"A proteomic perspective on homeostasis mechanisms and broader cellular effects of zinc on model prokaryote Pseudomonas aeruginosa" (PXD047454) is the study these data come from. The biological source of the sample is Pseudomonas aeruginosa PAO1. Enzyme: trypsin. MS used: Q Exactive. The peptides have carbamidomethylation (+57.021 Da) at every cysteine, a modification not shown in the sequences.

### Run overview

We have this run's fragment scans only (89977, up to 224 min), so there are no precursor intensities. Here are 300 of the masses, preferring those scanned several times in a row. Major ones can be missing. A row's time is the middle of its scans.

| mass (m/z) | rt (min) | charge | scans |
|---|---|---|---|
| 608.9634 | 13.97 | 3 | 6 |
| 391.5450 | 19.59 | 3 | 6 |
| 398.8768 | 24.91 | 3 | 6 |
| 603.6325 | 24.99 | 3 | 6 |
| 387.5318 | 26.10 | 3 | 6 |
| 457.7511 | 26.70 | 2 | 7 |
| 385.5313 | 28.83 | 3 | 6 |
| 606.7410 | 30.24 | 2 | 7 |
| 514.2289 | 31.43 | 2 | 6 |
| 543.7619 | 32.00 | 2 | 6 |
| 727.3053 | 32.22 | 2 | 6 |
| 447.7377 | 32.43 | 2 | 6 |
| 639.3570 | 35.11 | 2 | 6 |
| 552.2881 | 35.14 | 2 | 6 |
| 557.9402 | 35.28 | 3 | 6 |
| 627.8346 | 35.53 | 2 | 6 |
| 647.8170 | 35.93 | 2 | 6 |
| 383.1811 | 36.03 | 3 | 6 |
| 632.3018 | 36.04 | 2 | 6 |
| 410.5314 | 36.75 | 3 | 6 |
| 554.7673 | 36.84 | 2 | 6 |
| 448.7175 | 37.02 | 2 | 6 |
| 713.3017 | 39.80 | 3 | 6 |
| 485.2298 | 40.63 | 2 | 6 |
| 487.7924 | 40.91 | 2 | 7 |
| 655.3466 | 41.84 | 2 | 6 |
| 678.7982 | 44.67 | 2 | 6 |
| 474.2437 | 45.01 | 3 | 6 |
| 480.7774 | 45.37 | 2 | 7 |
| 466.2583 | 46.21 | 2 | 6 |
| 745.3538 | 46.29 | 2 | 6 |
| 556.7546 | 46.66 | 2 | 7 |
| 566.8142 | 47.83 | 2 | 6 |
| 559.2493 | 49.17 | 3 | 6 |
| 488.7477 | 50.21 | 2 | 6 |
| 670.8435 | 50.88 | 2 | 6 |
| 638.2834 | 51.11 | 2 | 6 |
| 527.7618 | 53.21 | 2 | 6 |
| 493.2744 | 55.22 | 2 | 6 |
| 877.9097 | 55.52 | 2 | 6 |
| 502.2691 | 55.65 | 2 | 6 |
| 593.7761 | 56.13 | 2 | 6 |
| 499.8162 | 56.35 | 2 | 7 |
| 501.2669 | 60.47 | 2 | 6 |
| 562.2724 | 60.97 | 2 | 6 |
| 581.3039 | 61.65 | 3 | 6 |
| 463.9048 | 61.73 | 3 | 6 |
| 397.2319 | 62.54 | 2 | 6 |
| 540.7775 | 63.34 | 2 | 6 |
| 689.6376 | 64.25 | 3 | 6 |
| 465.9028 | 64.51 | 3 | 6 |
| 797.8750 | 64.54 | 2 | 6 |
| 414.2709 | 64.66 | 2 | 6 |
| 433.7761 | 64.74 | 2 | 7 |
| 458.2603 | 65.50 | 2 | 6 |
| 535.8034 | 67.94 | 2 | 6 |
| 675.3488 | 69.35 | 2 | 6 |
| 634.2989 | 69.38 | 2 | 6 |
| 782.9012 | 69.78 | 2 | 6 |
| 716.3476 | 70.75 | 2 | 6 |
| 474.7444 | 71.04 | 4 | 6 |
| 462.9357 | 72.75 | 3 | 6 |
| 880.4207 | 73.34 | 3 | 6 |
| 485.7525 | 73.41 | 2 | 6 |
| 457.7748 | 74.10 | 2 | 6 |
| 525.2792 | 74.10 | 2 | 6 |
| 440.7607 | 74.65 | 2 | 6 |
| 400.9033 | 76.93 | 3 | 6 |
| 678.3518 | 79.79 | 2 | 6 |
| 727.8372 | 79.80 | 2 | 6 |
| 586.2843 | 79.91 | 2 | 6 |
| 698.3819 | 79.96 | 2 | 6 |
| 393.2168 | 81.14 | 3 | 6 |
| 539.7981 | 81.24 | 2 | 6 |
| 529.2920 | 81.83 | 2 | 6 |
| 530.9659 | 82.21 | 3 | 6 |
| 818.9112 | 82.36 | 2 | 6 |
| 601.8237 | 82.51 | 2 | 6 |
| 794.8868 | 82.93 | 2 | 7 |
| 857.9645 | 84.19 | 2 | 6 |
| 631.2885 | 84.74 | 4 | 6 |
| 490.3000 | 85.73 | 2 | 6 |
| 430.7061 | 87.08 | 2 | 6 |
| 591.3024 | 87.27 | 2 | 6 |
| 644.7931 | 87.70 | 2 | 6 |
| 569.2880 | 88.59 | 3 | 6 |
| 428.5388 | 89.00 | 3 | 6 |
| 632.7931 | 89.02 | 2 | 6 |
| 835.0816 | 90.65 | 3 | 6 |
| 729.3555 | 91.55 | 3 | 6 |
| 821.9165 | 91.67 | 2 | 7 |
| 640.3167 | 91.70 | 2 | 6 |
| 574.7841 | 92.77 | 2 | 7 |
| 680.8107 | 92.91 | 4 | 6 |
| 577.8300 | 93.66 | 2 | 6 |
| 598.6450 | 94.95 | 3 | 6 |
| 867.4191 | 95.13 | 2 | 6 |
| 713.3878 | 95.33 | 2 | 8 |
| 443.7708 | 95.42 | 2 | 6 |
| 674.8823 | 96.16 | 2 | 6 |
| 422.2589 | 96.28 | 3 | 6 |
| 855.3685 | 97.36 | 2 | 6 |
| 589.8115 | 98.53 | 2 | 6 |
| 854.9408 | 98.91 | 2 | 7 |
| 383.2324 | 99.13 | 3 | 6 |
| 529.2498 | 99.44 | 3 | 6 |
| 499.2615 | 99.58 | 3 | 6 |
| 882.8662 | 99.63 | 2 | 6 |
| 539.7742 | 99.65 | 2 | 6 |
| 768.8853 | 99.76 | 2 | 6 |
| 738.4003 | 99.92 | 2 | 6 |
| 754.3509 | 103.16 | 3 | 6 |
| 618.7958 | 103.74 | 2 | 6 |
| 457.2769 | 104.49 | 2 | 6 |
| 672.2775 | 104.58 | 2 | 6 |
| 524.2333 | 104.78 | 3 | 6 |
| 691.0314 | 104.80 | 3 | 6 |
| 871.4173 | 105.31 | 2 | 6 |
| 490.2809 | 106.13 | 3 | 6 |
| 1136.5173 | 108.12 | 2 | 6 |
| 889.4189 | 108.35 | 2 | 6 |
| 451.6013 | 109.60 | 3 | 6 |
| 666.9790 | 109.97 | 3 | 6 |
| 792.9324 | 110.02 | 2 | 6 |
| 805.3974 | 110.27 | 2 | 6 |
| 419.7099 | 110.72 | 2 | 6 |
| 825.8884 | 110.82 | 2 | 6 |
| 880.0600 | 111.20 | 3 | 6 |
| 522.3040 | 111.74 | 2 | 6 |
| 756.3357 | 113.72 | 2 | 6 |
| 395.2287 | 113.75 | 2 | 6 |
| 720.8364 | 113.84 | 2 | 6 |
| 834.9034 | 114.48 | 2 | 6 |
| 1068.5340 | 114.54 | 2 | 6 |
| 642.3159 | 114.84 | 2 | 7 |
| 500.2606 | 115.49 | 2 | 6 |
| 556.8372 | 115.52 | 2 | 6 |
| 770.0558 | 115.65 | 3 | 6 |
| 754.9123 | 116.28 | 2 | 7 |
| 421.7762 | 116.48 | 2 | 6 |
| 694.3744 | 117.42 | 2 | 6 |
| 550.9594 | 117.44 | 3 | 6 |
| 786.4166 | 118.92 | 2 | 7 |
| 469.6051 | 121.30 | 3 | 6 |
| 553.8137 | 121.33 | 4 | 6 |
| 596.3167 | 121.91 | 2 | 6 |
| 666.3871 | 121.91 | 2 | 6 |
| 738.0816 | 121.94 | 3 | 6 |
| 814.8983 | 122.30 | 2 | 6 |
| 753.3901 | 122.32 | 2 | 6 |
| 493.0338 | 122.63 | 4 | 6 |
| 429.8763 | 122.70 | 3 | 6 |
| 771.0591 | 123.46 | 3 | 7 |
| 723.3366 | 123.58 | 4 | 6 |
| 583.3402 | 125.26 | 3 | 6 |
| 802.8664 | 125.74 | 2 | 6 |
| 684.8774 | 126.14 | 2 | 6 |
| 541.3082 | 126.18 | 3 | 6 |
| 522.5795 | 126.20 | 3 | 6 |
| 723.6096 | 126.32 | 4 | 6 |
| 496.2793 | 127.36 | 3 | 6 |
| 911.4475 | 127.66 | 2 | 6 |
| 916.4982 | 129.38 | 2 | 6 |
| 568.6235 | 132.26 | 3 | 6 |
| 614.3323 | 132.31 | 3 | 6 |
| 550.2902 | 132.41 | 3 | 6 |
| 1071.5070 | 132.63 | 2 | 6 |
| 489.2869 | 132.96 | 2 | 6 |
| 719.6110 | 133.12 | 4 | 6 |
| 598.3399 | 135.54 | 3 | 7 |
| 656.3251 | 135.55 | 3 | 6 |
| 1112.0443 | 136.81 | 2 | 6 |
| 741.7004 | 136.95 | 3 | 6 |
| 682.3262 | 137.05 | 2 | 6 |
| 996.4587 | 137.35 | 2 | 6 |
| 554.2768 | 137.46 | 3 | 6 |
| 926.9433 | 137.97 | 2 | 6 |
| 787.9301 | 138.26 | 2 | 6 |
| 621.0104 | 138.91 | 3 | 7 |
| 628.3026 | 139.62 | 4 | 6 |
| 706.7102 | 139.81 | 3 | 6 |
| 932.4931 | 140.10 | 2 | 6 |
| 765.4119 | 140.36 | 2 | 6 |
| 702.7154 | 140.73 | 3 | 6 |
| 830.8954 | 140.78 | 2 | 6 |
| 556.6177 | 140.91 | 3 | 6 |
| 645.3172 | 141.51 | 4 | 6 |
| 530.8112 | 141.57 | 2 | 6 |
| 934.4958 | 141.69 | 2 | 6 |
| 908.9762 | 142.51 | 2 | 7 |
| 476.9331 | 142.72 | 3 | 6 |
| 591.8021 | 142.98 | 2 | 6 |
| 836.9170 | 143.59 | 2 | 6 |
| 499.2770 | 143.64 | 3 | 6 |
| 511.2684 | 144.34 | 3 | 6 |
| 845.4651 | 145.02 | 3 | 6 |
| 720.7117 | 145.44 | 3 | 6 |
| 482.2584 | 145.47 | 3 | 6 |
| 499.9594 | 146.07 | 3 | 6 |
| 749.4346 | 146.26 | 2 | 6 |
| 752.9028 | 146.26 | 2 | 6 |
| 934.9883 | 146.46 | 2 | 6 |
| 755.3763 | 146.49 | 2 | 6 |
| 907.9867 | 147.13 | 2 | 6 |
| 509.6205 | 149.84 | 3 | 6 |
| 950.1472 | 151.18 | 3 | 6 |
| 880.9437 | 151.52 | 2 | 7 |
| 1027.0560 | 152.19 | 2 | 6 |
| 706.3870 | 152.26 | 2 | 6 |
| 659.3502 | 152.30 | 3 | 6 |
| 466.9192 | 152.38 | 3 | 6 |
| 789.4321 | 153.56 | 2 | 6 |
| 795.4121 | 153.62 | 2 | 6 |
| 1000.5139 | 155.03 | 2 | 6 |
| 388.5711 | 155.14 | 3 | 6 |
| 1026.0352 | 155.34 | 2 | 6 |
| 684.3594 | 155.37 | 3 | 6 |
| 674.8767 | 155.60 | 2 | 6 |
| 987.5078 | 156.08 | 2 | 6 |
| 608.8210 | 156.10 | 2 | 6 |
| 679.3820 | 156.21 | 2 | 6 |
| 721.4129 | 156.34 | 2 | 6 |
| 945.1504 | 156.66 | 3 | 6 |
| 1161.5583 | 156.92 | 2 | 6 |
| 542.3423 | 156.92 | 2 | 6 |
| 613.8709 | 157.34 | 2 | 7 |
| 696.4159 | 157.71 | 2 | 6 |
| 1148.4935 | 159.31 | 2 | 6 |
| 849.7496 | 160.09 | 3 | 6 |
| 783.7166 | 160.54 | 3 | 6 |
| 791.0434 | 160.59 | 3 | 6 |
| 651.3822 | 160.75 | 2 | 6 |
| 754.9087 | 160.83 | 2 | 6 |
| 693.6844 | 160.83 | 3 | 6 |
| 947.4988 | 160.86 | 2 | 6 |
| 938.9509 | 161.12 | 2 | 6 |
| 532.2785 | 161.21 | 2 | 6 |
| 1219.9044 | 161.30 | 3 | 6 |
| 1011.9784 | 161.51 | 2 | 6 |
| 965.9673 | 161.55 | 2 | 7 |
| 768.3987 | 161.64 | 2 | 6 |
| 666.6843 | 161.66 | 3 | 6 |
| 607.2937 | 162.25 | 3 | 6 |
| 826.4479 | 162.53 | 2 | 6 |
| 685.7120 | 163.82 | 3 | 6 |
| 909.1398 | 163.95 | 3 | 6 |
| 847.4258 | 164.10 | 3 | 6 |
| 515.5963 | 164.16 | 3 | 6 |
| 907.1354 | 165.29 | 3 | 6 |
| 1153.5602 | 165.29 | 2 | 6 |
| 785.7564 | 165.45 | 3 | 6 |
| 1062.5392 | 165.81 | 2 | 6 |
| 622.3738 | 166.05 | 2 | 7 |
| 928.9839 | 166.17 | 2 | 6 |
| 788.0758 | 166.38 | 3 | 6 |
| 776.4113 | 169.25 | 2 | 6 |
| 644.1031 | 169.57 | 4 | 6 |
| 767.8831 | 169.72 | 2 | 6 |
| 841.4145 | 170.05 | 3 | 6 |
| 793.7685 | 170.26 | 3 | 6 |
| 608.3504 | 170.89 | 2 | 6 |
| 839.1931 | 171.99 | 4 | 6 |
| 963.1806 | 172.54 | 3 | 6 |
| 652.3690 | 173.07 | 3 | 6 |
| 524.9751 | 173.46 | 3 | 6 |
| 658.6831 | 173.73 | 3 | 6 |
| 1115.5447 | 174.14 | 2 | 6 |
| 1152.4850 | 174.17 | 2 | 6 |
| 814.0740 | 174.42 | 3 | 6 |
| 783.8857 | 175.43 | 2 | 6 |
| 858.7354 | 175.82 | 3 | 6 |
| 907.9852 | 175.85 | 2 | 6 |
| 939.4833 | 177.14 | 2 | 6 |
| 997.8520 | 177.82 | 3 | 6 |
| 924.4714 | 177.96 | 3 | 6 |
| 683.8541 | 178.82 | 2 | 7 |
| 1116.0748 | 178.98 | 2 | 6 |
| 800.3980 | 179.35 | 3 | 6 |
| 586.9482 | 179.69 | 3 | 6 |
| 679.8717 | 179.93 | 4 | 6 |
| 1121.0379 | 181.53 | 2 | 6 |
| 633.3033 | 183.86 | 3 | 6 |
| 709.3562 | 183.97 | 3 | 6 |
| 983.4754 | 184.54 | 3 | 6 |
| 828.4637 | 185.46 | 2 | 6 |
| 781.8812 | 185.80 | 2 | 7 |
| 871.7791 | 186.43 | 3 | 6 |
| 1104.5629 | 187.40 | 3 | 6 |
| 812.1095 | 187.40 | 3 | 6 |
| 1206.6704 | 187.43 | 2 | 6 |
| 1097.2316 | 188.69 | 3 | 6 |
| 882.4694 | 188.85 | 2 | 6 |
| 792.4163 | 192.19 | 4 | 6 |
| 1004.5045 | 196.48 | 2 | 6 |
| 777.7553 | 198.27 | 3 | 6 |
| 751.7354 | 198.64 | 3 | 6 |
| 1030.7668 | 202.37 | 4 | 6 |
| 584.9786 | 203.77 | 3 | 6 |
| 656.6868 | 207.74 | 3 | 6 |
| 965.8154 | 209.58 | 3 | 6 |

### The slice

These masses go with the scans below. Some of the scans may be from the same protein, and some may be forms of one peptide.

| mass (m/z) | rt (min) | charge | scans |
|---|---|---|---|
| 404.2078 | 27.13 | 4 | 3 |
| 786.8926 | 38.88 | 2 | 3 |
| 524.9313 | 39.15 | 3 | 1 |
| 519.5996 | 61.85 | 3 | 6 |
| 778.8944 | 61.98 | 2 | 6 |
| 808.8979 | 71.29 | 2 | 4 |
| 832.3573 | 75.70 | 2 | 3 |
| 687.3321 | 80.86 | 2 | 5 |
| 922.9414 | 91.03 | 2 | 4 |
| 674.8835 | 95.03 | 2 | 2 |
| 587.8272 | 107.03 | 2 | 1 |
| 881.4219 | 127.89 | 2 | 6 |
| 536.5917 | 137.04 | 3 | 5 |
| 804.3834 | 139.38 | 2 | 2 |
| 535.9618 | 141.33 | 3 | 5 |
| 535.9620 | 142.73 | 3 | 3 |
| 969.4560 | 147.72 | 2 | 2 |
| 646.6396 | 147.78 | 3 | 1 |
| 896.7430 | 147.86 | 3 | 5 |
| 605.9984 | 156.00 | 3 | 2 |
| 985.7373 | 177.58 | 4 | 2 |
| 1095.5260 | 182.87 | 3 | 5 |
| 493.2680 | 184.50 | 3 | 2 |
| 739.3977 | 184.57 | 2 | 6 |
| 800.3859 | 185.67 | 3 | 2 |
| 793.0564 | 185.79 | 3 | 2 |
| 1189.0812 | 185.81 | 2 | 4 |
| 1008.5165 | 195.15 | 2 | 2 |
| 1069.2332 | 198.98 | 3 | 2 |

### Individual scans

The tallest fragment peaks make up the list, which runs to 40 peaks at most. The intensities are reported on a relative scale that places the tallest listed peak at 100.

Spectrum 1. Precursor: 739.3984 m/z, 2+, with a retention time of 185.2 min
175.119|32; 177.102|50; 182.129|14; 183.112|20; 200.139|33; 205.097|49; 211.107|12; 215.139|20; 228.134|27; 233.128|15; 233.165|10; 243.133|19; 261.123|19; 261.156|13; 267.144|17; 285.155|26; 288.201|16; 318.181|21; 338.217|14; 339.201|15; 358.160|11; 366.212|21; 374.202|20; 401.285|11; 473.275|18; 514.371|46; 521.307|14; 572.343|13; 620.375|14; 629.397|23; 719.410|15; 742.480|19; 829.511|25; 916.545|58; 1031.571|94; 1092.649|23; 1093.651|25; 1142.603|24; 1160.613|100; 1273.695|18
Annotation: 175.119 y1 +R, 288.201 y2 +L, 401.285 y3 +L, 514.371 y4 +L, 629.397 y5 +D, 742.480 y6 +L, 829.511 y7 +S, 916.545 y8 +S, 1031.571 y9 +D, 1160.613 y10 +E, 1273.695 y11 +I, 205.097 b2 +GF, 318.181 b3 +I, 1142.603 y10-H2O, 177.102 a2, 215.139 int(IE-CO), 243.133 int(IE), 358.160 int(IED)
Best candidate: GFIEDSSLDLLLR
Certainty: 99%
Protein: Porin D (oprD, P32722)
Another precursor seems to contribute: QVGVPYIVVFLNK (2+), giving 228.134 b2, 261.156 y2, 285.155 b3, 521.307 y4, 620.375 y5, 1092.649 y9

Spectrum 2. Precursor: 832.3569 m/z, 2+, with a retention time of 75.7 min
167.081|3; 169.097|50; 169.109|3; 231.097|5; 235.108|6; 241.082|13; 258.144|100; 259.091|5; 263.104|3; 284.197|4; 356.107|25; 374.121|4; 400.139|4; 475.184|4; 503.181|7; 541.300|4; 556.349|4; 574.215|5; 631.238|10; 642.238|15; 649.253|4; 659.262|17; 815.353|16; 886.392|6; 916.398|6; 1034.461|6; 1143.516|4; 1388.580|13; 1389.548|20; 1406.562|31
Annotation: 258.144 y3 +PAA, 916.398 y9, 1143.516 y12 +AGV, 259.091 b2 +EE, 374.121 b3 +D, 649.253 b6 +FAG, 1406.562 b13, 241.082 b2-H2O, 356.107 b3-H2O, 503.181 b4-H2O, 574.215 b5-H2O, 631.238 b6-H2O, 1388.580 b13-H2O, 1389.548 b13-NH3, 231.097 a2, 169.097 int(PA), 235.108 int(DF-CO), 263.104 int(DF)
Best candidate: EEDFAGVKDEDGNPAA
Certainty: 90%
Protein: serine O-acetyltransferase (cysE, Q9HXI6)

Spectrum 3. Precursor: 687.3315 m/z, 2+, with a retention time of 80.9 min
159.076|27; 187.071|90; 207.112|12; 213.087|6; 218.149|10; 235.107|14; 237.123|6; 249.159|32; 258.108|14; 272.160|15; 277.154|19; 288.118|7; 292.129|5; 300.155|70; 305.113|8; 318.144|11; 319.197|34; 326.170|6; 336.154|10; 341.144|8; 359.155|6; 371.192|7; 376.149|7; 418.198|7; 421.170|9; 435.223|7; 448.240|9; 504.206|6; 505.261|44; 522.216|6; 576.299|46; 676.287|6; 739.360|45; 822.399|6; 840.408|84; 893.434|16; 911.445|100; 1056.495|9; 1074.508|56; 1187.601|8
Annotation: 218.149 y2 +AK, 319.197 y3 +T, 448.240 y4 +E, 505.261 y5 +G, 576.299 y6 +A, 739.360 y7 +Y, 840.408 y8 +T, 911.445 y9 +A, 1074.508 y10 +Y, 1187.601 y11 +L, 187.071 b2 +GE, 300.155 b3 +L, 822.399 y8-H2O, 893.434 y9-H2O, 1056.495 y10-H2O, 159.076 a2, 272.160 a3, 207.112 int(YA-CO), 235.107 int(YA), 249.159 int(LY-CO), 258.108 int(AGE), 277.154 int(LY), 288.118 int(GET), 292.129 int(YAG), 318.144 int(YAT-H2O), 336.154 int(YAT), 359.155 int(AGET), 421.170 int(YAGE)
Best candidate: GELYATYAGETAK
Certainty: 99%
Protein: Porin D (oprD, P32722)

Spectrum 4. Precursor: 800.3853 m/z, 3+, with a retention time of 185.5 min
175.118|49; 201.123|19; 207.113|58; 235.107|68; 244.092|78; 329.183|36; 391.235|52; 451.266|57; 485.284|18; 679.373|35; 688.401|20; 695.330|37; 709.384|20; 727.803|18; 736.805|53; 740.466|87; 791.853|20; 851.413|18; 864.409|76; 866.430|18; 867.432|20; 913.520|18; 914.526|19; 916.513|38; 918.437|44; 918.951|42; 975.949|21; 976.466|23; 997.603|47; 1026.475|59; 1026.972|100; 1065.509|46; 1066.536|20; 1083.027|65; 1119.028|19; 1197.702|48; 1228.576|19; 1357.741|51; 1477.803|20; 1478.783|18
Annotation: 175.118 y1 +R, 451.266 y3 +IY, 695.330 y5 +ED, 1065.509 y9, 1228.576 y10 +Y, 975.949 y17++, 1026.475 y18++ +T, 1083.027 y19++ +I, 235.107 b2 +YA, 207.113 a2, 1026.972 y18++ 13C
Best candidate: YAITDNLSASLYGAELEDIYR plus a sodium ion in place of a proton (+21.982 Da), site not determined
Certainty: 40%
Protein: Porin D (oprD, P32722), if the peptide is right

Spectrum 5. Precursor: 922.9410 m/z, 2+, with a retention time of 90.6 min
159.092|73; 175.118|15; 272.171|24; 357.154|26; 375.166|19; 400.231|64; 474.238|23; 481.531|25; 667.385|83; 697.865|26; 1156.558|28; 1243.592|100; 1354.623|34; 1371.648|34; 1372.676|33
Annotation: 175.118 y1 +R, 272.171 y2 +P, 400.231 y4 +GA, 667.385 y7 +PAV, 1156.558 y12, 1243.592 y13 +S, 1371.648 y14 +Q, 375.166 b3 +TSW, 474.238 b4 +V, 1354.623 y14-NH3, 357.154 b3-H2O, 159.092 imm W
Best candidate: TSWVQSSESGEPAVGAPR
Certainty: 90%
Protein: Flagellar hook protein FlgE (flgE, Q9I4P9)

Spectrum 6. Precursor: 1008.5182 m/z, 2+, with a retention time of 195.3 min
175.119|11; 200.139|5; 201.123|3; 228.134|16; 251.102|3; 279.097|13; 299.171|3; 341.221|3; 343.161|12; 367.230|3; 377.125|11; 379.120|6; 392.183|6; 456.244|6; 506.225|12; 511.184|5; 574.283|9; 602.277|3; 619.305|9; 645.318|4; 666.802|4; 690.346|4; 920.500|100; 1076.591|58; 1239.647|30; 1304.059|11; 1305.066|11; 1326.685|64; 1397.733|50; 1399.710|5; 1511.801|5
Annotation: 175.119 y1 +R, 920.500 y8, 1076.591 y10 +GV, 1239.647 y11 +Y, 1326.685 y12 +S, 1397.733 y13 +A, 279.097 b2 +YD, 392.183 b3 +L, 506.225 b4 +N, 619.305 b5 +L, 690.346 b6 +A, 602.277 b5-NH3, 251.102 a2, 200.139 int(LN-CO), 228.134 int(LN), 299.171 int(NLA), 343.161 int(DLN), 456.244 int(DLNL)
Best candidate: YDLNLASYGVPGLTFMVR
Certainty: 99%
Protein: Porin D (oprD, P32722)

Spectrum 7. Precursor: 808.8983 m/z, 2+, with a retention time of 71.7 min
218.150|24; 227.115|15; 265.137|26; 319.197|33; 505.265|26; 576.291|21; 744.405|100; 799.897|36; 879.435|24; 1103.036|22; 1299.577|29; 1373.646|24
Relative to scan 3, the neutral mass is about 243.13 Da heavier. Recurring here: scan 3's y2, y3, y5 and y6.
Annotation: 218.150 y2 +AK, 319.197 y3 +T, 505.265 y5 +GE, 576.291 y6 +A, 1373.646 y13, 227.115 b2-NH3, 799.897 prec-H2O++
Best candidate: SRGELYATYAGETAK
Certainty: 90%
Protein: Porin D (oprD, P32722)

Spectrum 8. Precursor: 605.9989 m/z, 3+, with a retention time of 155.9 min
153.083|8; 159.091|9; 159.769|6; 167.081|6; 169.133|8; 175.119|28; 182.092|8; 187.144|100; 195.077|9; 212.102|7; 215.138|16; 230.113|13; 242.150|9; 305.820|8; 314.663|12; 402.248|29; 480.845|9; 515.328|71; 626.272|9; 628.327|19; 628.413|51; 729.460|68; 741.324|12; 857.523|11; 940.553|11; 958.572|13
Annotation: 175.119 y1 +R, 402.248 y3 +NL, 515.328 y4 +I, 628.413 y5 +I, 729.460 y6 +T, 857.523 y7 +Q, 958.572 y8 +T, 215.138 b2 +TI, 940.553 y8-H2O, 187.144 a2, 212.102 int(QT-H2O), 230.113 int(QT), 242.150 int(IQ)
Best candidate: TIQTEDAVTQTIINLR
Certainty: 99%
Protein: Flagellar hook protein FlgE (flgE, Q9I4P9)

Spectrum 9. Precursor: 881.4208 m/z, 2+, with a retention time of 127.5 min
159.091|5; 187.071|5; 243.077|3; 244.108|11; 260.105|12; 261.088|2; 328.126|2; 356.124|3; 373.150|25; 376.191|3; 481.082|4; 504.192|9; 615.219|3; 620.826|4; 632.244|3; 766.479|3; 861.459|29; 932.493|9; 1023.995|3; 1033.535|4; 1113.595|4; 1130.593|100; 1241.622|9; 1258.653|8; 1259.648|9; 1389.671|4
Annotation: 376.191 y4, 861.459 y9, 932.493 y10 +A, 1033.535 y11 +T, 1130.593 y12 +P, 1258.653 y13 +Q, 1389.671 y14 +M, 244.108 b2 +WG, 373.150 b3 +E, 504.192 b4 +M, 632.244 b5 +Q, 1241.622 y13-NH3, 620.826 y13-H2O++, 615.219 b5-NH3, 187.071 int(GE), 243.077 int(EM-H2O), 260.105 int(MQ), 261.088 int(EM), 159.091 imm W, 1259.648 y13 13C
Best candidate: WGEMQPTAPVFAAGGSR
Certainty: 99%
Protein: Porin D (oprD, P32722)

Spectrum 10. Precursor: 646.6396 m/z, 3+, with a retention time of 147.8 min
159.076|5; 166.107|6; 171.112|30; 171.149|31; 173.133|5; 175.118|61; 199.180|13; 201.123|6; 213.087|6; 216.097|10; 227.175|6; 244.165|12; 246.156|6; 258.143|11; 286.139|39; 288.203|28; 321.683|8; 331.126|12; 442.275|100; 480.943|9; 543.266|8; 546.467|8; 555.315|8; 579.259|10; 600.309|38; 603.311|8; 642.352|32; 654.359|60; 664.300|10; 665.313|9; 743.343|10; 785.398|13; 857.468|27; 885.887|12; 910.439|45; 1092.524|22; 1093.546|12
Annotation: 175.118 y1 +R, 246.156 y2 +A, 442.275 y4 +PV, 654.359 y6 +PD, 785.398 y7 +M, 171.112 b2 +LG, 910.439 b9, 213.087 int(PD), 216.097 int(SQ), 331.126 int(SQD)
Best candidate: LGFDAYGVSQDMPDPVAR
Certainty: 90%
Protein: serine O-acetyltransferase (cysE, Q9HXI6)

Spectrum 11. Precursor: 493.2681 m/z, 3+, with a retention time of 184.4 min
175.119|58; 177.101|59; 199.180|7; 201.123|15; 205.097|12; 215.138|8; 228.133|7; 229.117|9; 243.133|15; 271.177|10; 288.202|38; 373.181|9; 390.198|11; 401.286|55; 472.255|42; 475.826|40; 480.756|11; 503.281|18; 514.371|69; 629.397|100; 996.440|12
Same neutral mass as scan 1, at another charge. The peaks in common include scan 1's b2, y1, y2, y3, y4 and y5.
Annotation: 175.119 y1 +R, 288.202 y2 +L, 401.286 y3 +L, 514.371 y4 +L, 629.397 y5 +D, 205.097 b2 +GF, 271.177 y2-NH3, 177.101 a2, 201.123 int(SL), 215.138 int(IE-CO), 229.117 int(LD), 243.133 int(IE)
Best candidate: GFIEDSSLDLLLR
Certainty: 99%
Protein: Porin D (oprD, P32722)

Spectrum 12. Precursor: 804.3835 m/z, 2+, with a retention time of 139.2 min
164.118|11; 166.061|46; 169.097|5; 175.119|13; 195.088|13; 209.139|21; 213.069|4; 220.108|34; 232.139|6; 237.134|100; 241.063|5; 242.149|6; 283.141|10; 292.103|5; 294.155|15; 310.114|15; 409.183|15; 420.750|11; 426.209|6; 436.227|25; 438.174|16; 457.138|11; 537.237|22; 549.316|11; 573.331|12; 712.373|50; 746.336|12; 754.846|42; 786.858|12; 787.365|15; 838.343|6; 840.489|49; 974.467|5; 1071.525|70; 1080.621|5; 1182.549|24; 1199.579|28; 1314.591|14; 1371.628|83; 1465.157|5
Annotation: 175.119 y1 +R, 232.139 y2 +G, 436.227 y4 +GF, 549.316 y5 +I, 712.373 y6 +Y, 974.467 y8 +FD, 1071.525 y9 +P, 1199.579 y10 +Q, 1314.591 y11 +D, 1371.628 y12 +G, 754.846 y13++ +H, 237.134 b2 +VH, 294.155 b3 +G, 409.183 b4 +D, 537.237 b5 +Q, 1182.549 y10-NH3, 746.336 y13-NH3++, 209.139 a2, 195.088 int(HG), 310.114 int(HGD), 438.174 int(HGDQ)
Best candidate: VHGDQPFDYIGFGR
Certainty: 99%
Protein: Porin D (oprD, P32722)

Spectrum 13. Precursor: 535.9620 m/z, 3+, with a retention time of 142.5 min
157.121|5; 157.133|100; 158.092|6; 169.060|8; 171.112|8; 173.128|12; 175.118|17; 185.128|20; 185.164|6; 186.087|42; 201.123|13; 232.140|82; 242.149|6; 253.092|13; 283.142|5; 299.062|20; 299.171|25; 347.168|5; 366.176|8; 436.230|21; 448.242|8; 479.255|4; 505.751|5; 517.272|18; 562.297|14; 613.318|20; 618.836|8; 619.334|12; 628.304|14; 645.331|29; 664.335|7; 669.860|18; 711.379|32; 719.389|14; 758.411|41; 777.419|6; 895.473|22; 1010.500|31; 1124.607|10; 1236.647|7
Annotation: 175.118 y1 +R, 232.140 y2 +G, 347.168 y3 +D, 517.272 y5 +AV, 645.331 y6 +Q, 758.411 y7 +L, 895.473 y8 +H, 448.242 y8++, 1010.500 y9 +D, 505.751 y9++, 562.297 y10++ +L, 618.836 y11++ +L, 711.379 y13++ +GQ, 185.128 b2 +AI, 242.149 b3 +G, 158.092 y1-NH3, 628.304 y6-NH3, 157.133 a2, 171.112 int(IG), 186.087 int(GQ), 253.092 int(DH), 299.171 int(IGQ), 366.176 int(LDH)
Best candidate: AIGQLLDHLQAVDGR
Certainty: 99%
Protein: serine O-acetyltransferase (cysE, Q9HXI6)

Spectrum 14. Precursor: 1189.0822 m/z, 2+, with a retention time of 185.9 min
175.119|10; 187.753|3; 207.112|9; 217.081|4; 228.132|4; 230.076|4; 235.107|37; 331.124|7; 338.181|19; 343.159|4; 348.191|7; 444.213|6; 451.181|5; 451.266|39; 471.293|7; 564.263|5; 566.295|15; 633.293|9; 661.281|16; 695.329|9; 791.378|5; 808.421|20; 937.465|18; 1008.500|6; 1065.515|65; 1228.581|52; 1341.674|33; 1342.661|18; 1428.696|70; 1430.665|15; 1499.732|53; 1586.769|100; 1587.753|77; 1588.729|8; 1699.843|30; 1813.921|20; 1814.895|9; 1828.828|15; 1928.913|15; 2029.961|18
Annotation: 175.119 y1 +R, 338.181 y2 +Y, 451.266 y3 +I, 566.295 y4 +D, 695.329 y5 +E, 808.421 y6 +L, 937.465 y7 +E, 1008.500 y8 +A, 1065.515 y9 +G, 1228.581 y10 +Y, 1341.674 y11 +L, 1428.696 y12 +S, 1499.732 y13 +A, 1586.769 y14 +S, 1699.843 y15 +L, 1813.921 y16 +N, 1928.913 y17 +D, 2029.961 y18 +T, 235.107 b2 +YA, 348.191 b3 +I, 564.263 b5 +TD, 791.378 b7 +NL, 661.281 b6-NH3, 207.112 a2, 217.081 int(TD), 228.132 int(NL), 230.076 int(DN), 331.124 int(TDN), 343.159 int(DNL)
Best candidate: YAITDNLSASLYGAELEDIYR
Certainty: 99%
Protein: Porin D (oprD, P32722)

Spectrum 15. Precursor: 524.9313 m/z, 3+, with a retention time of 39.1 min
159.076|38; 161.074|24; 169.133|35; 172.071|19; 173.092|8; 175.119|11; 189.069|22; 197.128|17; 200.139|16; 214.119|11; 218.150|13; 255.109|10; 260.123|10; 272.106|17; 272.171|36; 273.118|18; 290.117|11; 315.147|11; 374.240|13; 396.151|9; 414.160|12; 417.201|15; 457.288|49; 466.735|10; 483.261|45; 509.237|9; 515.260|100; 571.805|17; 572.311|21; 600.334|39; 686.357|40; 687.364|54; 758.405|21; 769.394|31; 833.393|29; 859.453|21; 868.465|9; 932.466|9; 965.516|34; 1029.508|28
Annotation: 175.119 y1 +R, 272.171 y2 +P, 457.288 y4 +GK, 572.311 y5 +D, 686.357 y6 +N, 833.393 y7 +M(+15.99), 417.201 y7++, 932.466 y8 +V, 466.735 y8++, 1029.508 y9 +P, 515.260 y9++, 571.805 y10++ +L, 159.076 b2 +TG, 260.123 b3 +T, 769.394 y7-CH4SO, 868.465 y8-CH4SO, 965.516 y9-CH4SO, 483.261 y9-CH4SO++, 414.160 b5-NH3, 169.133 int(PV-CO), 172.071 int(GN), 197.128 int(PV), 255.109 int(TGN-H2O), 273.118 int(TGN)
Best candidate: TGTGNLPVM(+15.99)NDGKPR
Certainty: 99%
Protein: Porin D (oprD, P32722)

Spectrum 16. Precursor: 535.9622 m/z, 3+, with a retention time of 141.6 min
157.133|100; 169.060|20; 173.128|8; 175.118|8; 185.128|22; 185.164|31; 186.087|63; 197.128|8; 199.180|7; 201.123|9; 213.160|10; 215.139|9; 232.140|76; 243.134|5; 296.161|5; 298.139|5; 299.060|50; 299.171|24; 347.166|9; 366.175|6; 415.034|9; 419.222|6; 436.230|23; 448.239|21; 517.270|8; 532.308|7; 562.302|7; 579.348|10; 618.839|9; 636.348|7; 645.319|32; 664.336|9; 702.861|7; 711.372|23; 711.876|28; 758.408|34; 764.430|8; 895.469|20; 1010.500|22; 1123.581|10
Same precursor as scan 13. Recurring here: scan 13's y6, y7, y8, y8++, y9, y10++, y11++ and y13++.
Annotation: 175.118 y1 +R, 232.140 y2 +G, 347.166 y3 +D, 517.270 y5 +AV, 645.319 y6 +Q, 758.408 y7 +L, 895.469 y8 +H, 448.239 y8++, 1010.500 y9 +D, 1123.581 y10 +L, 562.302 y10++, 618.839 y11++ +L, 711.372 y13++ +GQ, 185.128 b2 +AI, 702.861 y13-NH3++, 579.348 b6-NH3, 157.133 a2, 186.087 int(GQ), 299.171 int(IGQ), 366.175 int(LDH), 711.876 y13++ 13C
Best candidate: AIGQLLDHLQAVDGR
Certainty: 99%
Protein: serine O-acetyltransferase (cysE, Q9HXI6)

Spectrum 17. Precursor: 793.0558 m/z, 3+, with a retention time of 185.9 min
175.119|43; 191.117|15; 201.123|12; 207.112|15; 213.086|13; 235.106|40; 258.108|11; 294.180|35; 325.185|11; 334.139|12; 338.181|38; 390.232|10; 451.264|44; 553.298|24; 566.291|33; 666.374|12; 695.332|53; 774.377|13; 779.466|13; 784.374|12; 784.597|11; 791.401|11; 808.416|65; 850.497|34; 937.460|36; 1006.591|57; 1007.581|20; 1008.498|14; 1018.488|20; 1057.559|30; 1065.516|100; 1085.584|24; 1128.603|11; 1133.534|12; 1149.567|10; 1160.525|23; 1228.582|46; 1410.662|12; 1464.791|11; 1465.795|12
Same neutral mass as scan 14, at another charge and at about the same time. The peaks in common include that scan's y3, y4, y5, y6, y7, y8, y9 and y10.
Annotation: 175.119 y1 +R, 338.181 y2 +Y, 451.264 y3 +I, 566.291 y4 +D, 695.332 y5 +E, 808.416 y6 +L, 937.460 y7 +E, 1008.498 y8 +A, 1065.516 y9 +G, 1228.582 y10 +Y, 235.106 b2 +YA, 1149.567 b11, 1018.488 b10-H2O, 207.112 a2, 201.123 int(LS), 258.108 int(GAE)
Best candidate: YAITDNLSASLYGAELEDIYR
Certainty: 99%
Protein: Porin D (oprD, P32722)

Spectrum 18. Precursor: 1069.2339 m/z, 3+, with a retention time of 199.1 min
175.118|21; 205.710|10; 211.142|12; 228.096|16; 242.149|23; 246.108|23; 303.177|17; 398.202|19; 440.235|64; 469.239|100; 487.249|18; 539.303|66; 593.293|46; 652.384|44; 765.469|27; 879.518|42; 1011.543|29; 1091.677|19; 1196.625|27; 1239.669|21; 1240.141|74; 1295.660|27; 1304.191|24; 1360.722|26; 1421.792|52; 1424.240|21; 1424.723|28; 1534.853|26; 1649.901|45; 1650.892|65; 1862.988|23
Annotation: 175.118 y1 +R, 303.177 y2 +Q, 440.235 y3 +H, 539.303 y4 +V, 652.384 y5 +I, 765.469 y6 +L, 879.518 y7 +N, 1091.677 y9 +LV, 1421.792 y12 +SNE, 1534.853 y13 +I, 1649.901 y14 +D, 1862.988 y16 +NV, 1239.669 y23++, 1424.240 y27++, 246.108 b3 +SGT, 487.249 b6 +LGA, 228.096 b3-H2O, 398.202 b5-H2O, 469.239 b6-H2O, 242.149 int(LQ), 1650.892 y14 13C
Best candidate: SGTLGALQSGALEASNVDISNELVNLIVHQR
Certainty: 99%
Protein: Flagellar hook protein FlgE (flgE, Q9I4P9)

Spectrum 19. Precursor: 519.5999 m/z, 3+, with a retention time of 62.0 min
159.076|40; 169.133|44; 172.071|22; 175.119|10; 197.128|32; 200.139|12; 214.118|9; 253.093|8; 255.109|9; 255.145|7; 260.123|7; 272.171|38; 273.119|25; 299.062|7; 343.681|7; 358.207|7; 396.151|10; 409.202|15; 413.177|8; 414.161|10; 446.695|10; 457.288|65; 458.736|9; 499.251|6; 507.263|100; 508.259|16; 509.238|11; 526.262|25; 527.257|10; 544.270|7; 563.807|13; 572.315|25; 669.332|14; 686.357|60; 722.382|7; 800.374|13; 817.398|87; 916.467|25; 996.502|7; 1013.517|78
Against scan 15, the neutral mass is about 15.99 Da lighter. Shared peaks include that scan's b2, b3, y1, y2, y4, y5 and y6. Shifted by that mass, divided by the ion's charge: scan 15's y7 to 817.398, y7++ to 409.202, y8 to 916.467, y8++ to 458.736, y9 to 1013.517.
Annotation: 175.119 y1 +R, 272.171 y2 +P, 457.288 y4 +GK, 572.315 y5 +D, 686.357 y6 +N, 343.681 y6++, 817.398 y7 +M, 409.202 y7++, 916.467 y8 +V, 458.736 y8++, 1013.517 y9 +P, 507.263 y9++, 563.807 y10++ +L, 159.076 b2 +TG, 260.123 b3 +T, 544.270 b6 +GNL, 255.145 y2-NH3, 669.332 y6-NH3, 800.374 y7-NH3, 413.177 b5-H2O, 414.161 b5-NH3, 526.262 b6-H2O, 722.382 b8-H2O, 169.133 int(PV-CO), 172.071 int(GN), 197.128 int(PV), 255.109 int(TGN-H2O), 273.119 int(TGN)
Best candidate: TGTGNLPVMNDGKPR
Certainty: 99%
Protein: Porin D (oprD, P32722)

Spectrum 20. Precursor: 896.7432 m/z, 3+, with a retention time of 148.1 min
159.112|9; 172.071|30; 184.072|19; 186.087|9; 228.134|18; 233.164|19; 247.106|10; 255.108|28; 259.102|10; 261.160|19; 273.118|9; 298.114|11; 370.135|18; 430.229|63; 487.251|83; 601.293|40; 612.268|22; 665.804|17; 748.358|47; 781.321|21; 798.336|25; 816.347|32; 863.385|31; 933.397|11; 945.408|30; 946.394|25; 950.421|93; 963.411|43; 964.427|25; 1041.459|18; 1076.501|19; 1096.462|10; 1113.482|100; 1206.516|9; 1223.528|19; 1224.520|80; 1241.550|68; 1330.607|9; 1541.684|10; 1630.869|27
Annotation: 430.229 y4, 487.251 y5 +G, 601.293 y6 +N, 748.358 y7 +F, 863.385 y8 +D, 950.421 y9 +S, 1113.482 y10 +Y, 1241.550 y11 +Q, 1541.684 y14 +NSV, 172.071 b2 +NG, 259.102 b3 +S, 816.347 b10, 963.411 b11 +F, 1076.501 b12 +L, 933.397 y9-NH3, 1096.462 y10-NH3, 1223.528 y11-H2O, 1224.520 y11-NH3, 612.268 y11-H2O++, 298.114 b4-H2O, 370.135 b5-NH3, 798.336 b10-H2O, 945.408 b11-H2O, 946.394 b11-NH3, 1330.607 b15-H2O, 186.087 int(AN), 228.134 int(VQ), 233.164 int(IF-CO), 255.108 int(ANS-H2O), 261.160 int(IF), 273.118 int(ANS)
Best candidate: NGSGAGGDSIFLANSVQYSDFNGPGEK
Certainty: 99%
Protein: Porin D (oprD, P32722)

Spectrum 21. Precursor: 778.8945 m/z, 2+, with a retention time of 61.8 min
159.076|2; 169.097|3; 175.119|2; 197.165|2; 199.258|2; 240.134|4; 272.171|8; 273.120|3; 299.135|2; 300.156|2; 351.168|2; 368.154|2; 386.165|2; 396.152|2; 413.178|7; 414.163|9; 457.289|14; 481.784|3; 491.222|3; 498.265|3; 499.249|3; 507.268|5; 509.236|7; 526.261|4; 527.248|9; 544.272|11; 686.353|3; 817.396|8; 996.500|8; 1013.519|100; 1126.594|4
Same neutral mass as scan 19, at another charge and at about the same time. Recurring here: scan 19's b6, y1, y2, y4, y6, y7, y9 and y9++.
Annotation: 175.119 y1 +R, 272.171 y2 +P, 457.289 y4 +GK, 686.353 y6 +ND, 817.396 y7 +M, 1013.519 y9 +PV, 507.268 y9++, 1126.594 y10 +L, 159.076 b2 +TG, 544.272 b6, 996.500 y9-NH3, 498.265 y9-H2O++, 299.135 b4-H2O, 413.178 b5-H2O, 414.163 b5-NH3, 526.261 b6-H2O, 527.248 b6-NH3, 273.120 int(TGN)
Best candidate: TGTGNLPVMNDGKPR
Certainty: 99%
Protein: Porin D (oprD, P32722)

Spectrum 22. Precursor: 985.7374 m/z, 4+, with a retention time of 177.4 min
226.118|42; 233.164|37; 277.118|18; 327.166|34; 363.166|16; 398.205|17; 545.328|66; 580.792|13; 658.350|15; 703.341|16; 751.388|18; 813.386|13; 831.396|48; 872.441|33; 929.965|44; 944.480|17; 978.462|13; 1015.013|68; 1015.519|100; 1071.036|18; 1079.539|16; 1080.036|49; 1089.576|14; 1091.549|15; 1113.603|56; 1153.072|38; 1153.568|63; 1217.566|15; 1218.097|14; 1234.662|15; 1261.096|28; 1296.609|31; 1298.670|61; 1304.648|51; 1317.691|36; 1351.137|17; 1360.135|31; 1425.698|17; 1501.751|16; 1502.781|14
Annotation: 545.328 y5, 1089.576 y10, 1501.751 y14, 751.388 y14++, 872.441 y16++ +LE, 929.965 y17++ +D, 1015.013 y19++ +GL, 1079.539 y20++ +E, 1153.072 y21++ +F, 1261.096 y23++ +SE, 1304.648 y24++ +S, 658.350 b6, 1091.549 b10, 1071.036 y20-NH3++, 1360.135 y25-NH3++, 233.164 a2, 226.118 int(PQ), 277.118 int(EF), 327.166 int(PQT), 398.205 int(PQTA), 1015.519 y19++ 13C, 1153.568 y21++ 13C
Best candidate: LFPQTATGFQLQSSEFEGLDLEAGHFTEGKEPTTVK
Certainty: 90%
Protein: Porin D (oprD, P32722)

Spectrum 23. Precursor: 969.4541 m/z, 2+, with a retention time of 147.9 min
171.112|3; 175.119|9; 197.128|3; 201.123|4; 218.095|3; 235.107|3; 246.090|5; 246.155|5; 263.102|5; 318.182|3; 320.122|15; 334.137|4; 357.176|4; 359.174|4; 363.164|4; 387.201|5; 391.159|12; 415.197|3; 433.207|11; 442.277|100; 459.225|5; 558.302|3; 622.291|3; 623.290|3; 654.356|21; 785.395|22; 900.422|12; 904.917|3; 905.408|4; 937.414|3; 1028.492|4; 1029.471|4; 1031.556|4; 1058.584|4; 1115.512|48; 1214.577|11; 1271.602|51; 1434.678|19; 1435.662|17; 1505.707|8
The same neutral mass as scan 10, at another charge and at about the same time. Recurring here: scan 10's b2, y1, y2, y4, y6 and y7.
Annotation: 175.119 y1 +R, 246.155 y2 +A, 442.277 y4 +PV, 654.356 y6 +PD, 785.395 y7 +M, 900.422 y8 +D, 1115.512 y10 +SQ, 1214.577 y11 +V, 1271.602 y12 +G, 1434.678 y13 +Y, 1505.707 y14 +A, 171.112 b2 +LG, 318.182 b3 +F, 433.207 b4 +D, 415.197 b4-H2O, 197.128 int(PV), 235.107 int(AY), 263.102 int(FD), 320.122 int(GFD), 334.137 int(FDA), 391.159 int(GFDA)
Best candidate: LGFDAYGVSQDMPDPVAR
Certainty: 99%
Protein: serine O-acetyltransferase (cysE, Q9HXI6)

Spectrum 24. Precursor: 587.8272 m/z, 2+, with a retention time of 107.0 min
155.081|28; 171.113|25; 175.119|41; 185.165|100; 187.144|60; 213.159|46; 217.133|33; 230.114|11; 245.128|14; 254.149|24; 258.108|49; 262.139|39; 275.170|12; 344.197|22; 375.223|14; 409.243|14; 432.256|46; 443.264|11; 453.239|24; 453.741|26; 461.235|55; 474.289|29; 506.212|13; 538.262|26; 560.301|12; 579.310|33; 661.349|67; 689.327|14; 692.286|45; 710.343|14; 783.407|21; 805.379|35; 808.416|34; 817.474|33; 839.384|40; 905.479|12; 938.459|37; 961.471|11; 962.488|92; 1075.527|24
Annotation: 275.170 y3 +GAK, 461.235 y5 +GE, 560.301 y6 +V, 661.349 y7 +T, 808.416 y8 +F, 905.479 y9 +P, 453.239 y9++, 962.488 y10 +G, 213.159 b2 +VL, 185.165 a2, 579.310 prec-NH3++, 258.108 int(EGA), 453.741 y9++ 13C
Best candidate: VLGPFTVGEGAK
Certainty: 99%
Protein: serine O-acetyltransferase (cysE, Q9HXI6)
Another precursor seems to contribute: GITINTSHVEYDSAVR (3+), giving 171.113 b2, 175.119 y1, 432.256 y4, 710.343 y6, 839.384 y7, 938.459 y8

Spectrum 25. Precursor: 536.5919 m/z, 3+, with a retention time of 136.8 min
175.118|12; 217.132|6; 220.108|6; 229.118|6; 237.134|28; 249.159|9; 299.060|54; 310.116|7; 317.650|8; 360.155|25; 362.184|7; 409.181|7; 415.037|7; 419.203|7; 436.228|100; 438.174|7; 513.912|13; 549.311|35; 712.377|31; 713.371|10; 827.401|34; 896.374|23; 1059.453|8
Same neutral mass as scan 12, in a different charge state, but 2 min earlier. The peaks in common include that scan's b2, b4, y1, y4, y5 and y6.
Annotation: 175.118 y1 +R, 436.228 y4 +GFG, 549.311 y5 +I, 712.377 y6 +Y, 827.401 y7 +D, 237.134 b2 +VH, 409.181 b4 +GD, 317.650 b6++ +QP, 1059.453 b9 +FDY, 362.184 y3-NH3, 419.203 y4-NH3, 310.116 int(HGD), 360.155 int(PFD), 438.174 int(HGDQ)
Best candidate: VHGDQPFDYIGFGR
Certainty: 99%
Protein: Porin D (oprD, P32722)

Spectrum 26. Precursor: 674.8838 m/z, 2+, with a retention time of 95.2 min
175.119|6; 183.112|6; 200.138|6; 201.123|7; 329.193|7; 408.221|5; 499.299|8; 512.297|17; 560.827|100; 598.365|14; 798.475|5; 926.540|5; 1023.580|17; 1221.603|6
Annotation: 175.119 y1 +R, 329.193 y3 +PG, 499.299 y5 +GI, 598.365 y6 +V, 798.475 y8 +TV, 926.540 y10 +GA, 1023.580 y11 +P, 512.297 y11++, 560.827 y12++ +P, 201.123 a2
Best candidate: EVPPGATVVGIPGR
Certainty: 99%
Protein: serine O-acetyltransferase (cysE, Q9HXI6)

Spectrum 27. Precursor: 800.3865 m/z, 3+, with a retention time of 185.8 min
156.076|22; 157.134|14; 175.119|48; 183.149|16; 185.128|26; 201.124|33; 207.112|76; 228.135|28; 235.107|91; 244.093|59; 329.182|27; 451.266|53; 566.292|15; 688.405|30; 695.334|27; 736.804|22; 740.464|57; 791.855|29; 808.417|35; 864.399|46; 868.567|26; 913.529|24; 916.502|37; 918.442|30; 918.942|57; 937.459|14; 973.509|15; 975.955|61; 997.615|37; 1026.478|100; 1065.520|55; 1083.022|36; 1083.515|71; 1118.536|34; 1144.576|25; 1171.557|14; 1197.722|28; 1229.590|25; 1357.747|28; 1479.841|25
Relative to scan 14, the neutral mass is about 21.99 Da heavier. The peaks in common include scan 14's b2, y1, y3, y4, y5, y6, y7 and y9.
Annotation: 175.119 y1 +R, 451.266 y3 +IY, 566.292 y4 +D, 695.334 y5 +E, 808.417 y6 +L, 937.459 y7 +E, 1065.520 y9 +GA, 975.955 y17++, 1026.478 y18++ +T, 1083.022 y19++ +I, 1118.536 y20++ +A, 235.107 b2 +YA, 1171.557 b11, 207.112 a2, 157.134 int(AI-CO), 185.128 int(AI), 201.124 int(LS), 228.135 int(NL), 1083.515 y19++ 13C
Best candidate: YAITDNLSASLYGAELEDIYR with a sodium ion in place of a proton (+21.982 Da) (unlocalised)
Certainty: 90%
Protein: Porin D (oprD, P32722)

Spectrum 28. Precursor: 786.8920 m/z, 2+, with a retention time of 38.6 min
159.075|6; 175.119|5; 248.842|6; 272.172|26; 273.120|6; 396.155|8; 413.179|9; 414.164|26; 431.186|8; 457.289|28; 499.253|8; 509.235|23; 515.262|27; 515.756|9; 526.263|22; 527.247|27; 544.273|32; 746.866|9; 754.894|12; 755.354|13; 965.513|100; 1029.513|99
The same neutral mass as scan 15, at another charge. Recurring here: scan 15's b2, y1, y2, y4, y9 and y9++.
Annotation: 175.119 y1 +R, 272.172 y2 +P, 457.289 y4 +GK, 1029.513 y9, 515.262 y9++, 159.075 b2 +TG, 431.186 b5 +TGN, 544.273 b6 +L, 965.513 y9-CH4SO, 413.179 b5-H2O, 414.164 b5-NH3, 526.263 b6-H2O, 527.247 b6-NH3, 754.894 prec-CH4SO++, 273.120 int(TGN)
Best candidate: TGTGNLPVM(+15.99)NDGKPR
Certainty: 90%
Protein: Porin D (oprD, P32722)

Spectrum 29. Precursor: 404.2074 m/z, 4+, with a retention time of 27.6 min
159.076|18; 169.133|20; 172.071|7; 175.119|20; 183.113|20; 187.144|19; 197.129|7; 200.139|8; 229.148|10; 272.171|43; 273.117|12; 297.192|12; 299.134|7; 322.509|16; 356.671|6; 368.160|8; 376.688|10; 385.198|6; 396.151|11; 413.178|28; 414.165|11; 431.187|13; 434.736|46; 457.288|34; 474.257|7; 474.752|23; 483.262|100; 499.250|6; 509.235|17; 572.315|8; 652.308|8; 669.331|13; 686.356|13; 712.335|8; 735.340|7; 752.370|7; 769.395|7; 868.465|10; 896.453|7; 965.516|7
Annotation: none made
Best candidate: unidentified

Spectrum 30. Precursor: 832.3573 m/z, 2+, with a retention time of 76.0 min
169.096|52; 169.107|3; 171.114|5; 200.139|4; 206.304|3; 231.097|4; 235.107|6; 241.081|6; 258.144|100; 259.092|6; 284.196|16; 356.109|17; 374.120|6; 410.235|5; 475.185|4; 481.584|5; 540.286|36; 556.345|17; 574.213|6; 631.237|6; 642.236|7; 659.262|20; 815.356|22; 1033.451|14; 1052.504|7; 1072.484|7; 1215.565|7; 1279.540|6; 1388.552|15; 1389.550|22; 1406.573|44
The same precursor as scan 2 and at about the same time. The peaks in common include that scan's b2, b3, b13 and y3.
Annotation: 258.144 y3 +PAA, 1072.484 y11, 259.092 b2 +EE, 374.120 b3 +D, 1406.573 b13, 241.081 b2-H2O, 356.109 b3-H2O, 574.213 b5-H2O, 631.237 b6-H2O, 1388.552 b13-H2O, 1389.550 b13-NH3, 231.097 a2, 169.096 int(PA)
Best candidate: EEDFAGVKDEDGNPAA
Certainty: 90%
Protein: serine O-acetyltransferase (cysE, Q9HXI6)

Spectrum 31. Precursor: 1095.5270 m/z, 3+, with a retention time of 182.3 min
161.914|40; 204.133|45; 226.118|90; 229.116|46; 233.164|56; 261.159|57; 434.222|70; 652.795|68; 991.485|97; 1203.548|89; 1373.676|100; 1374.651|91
Annotation: 204.133 y2 +GK, 434.222 y4 +TE, 1203.548 y11, 1373.676 y13 +GL, 261.159 b2 +LF, 233.164 a2, 226.118 int(PQ), 229.116 int(LD)
Best candidate: LFPQTATGFQLQSSEFEGLDLEAGHFTEGK
Certainty: 60%
Protein: Porin D (oprD, P32722), if the peptide is right

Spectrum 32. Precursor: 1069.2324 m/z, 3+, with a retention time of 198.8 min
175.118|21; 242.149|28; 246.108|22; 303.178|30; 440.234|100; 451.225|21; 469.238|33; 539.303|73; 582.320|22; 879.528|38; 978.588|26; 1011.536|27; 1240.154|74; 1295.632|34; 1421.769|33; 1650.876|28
Same precursor as scan 18 and at about the same time. Recurring here: scan 18's b3, y1, y2, y3, y4, y7 and y12.
Annotation: 175.118 y1 +R, 303.178 y2 +Q, 440.234 y3 +H, 539.303 y4 +V, 879.528 y7 +NLI, 978.588 y8 +V, 1421.769 y12, 246.108 b3 +SGT, 469.238 b6-H2O, 582.320 b7-H2O, 242.149 int(LQ)
Best candidate: SGTLGALQSGALEASNVDISNELVNLIVHQR
Certainty: 90%
Protein: Flagellar hook protein FlgE (flgE, Q9I4P9)

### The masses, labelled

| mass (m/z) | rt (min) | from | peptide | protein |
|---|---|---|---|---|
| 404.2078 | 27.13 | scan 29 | unknown | - |
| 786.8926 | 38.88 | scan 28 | TGTGNLPVM(+15.99)NDGKPR | oprD |
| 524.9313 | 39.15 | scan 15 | TGTGNLPVM(+15.99)NDGKPR | oprD |
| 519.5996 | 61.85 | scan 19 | TGTGNLPVMNDGKPR | oprD |
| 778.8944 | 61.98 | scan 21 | TGTGNLPVMNDGKPR | oprD |
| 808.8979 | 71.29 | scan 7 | SRGELYATYAGETAK | oprD |
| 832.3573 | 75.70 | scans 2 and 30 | EEDFAGVKDEDGNPAA | cysE |
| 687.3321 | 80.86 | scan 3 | GELYATYAGETAK | oprD |
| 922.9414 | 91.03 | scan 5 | TSWVQSSESGEPAVGAPR | flgE |
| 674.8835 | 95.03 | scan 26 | EVPPGATVVGIPGR | cysE |
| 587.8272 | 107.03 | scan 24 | VLGPFTVGEGAK | cysE |
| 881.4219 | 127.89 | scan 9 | WGEMQPTAPVFAAGGSR | oprD |
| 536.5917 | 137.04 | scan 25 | VHGDQPFDYIGFGR | oprD |
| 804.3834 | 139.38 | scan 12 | VHGDQPFDYIGFGR | oprD |
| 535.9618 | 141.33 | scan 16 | AIGQLLDHLQAVDGR | cysE |
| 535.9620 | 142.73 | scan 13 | AIGQLLDHLQAVDGR | cysE |
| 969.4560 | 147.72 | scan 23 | LGFDAYGVSQDMPDPVAR | cysE |
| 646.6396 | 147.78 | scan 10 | LGFDAYGVSQDMPDPVAR | cysE |
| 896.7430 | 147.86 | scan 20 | NGSGAGGDSIFLANSVQYSDFNGPGEK | oprD |
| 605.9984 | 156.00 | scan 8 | TIQTEDAVTQTIINLR | flgE |
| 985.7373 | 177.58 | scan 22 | LFPQTATGFQLQSSEFEGLDLEAGHFTEGKEPTTVK | oprD |
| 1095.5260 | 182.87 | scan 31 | LFPQTATGFQLQSSEFEGLDLEAGHFTEGK (uncertain) | oprD, if the peptide is right |
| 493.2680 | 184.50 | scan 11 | GFIEDSSLDLLLR | oprD |
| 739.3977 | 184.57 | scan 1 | GFIEDSSLDLLLR | oprD |
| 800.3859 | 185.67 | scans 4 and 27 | YAITDNLSASLYGAELEDIYR with a sodium ion in place of a proton (+21.982 Da) (unlocalised) | oprD |
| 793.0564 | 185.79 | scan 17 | YAITDNLSASLYGAELEDIYR | oprD |
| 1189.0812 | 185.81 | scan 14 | YAITDNLSASLYGAELEDIYR | oprD |
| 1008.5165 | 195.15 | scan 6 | YDLNLASYGVPGLTFMVR | oprD |
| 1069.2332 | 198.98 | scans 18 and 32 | SGTLGALQSGALEASNVDISNELVNLIVHQR | flgE |

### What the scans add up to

- Scans 1, 3, 6, 7, 9, 11, 12, 14, 15, 17, 19, 20, 21, 22, 25, 27 and 28: 10 peptides of Porin D (oprD, P32722). These scans cover residues 35-47, 103-117, 138-205, 214-234, 297-337 and 343-360 of its 443 residues. Scans 4 and 31 may belong here too.
- Scans 2, 10, 13, 16, 23, 24, 26 and 30: 5 peptides of serine O-acetyltransferase (cysE, Q9HXI6). These scans cover residues 132-143, 153-166, 186-218 and 243-258 of its 258 residues.
- Scans 5, 8, 18 and 32: 3 peptides of Flagellar hook protein FlgE (flgE, Q9I4P9). These scans cover residues 391-439 and 447-462 of its 462 residues.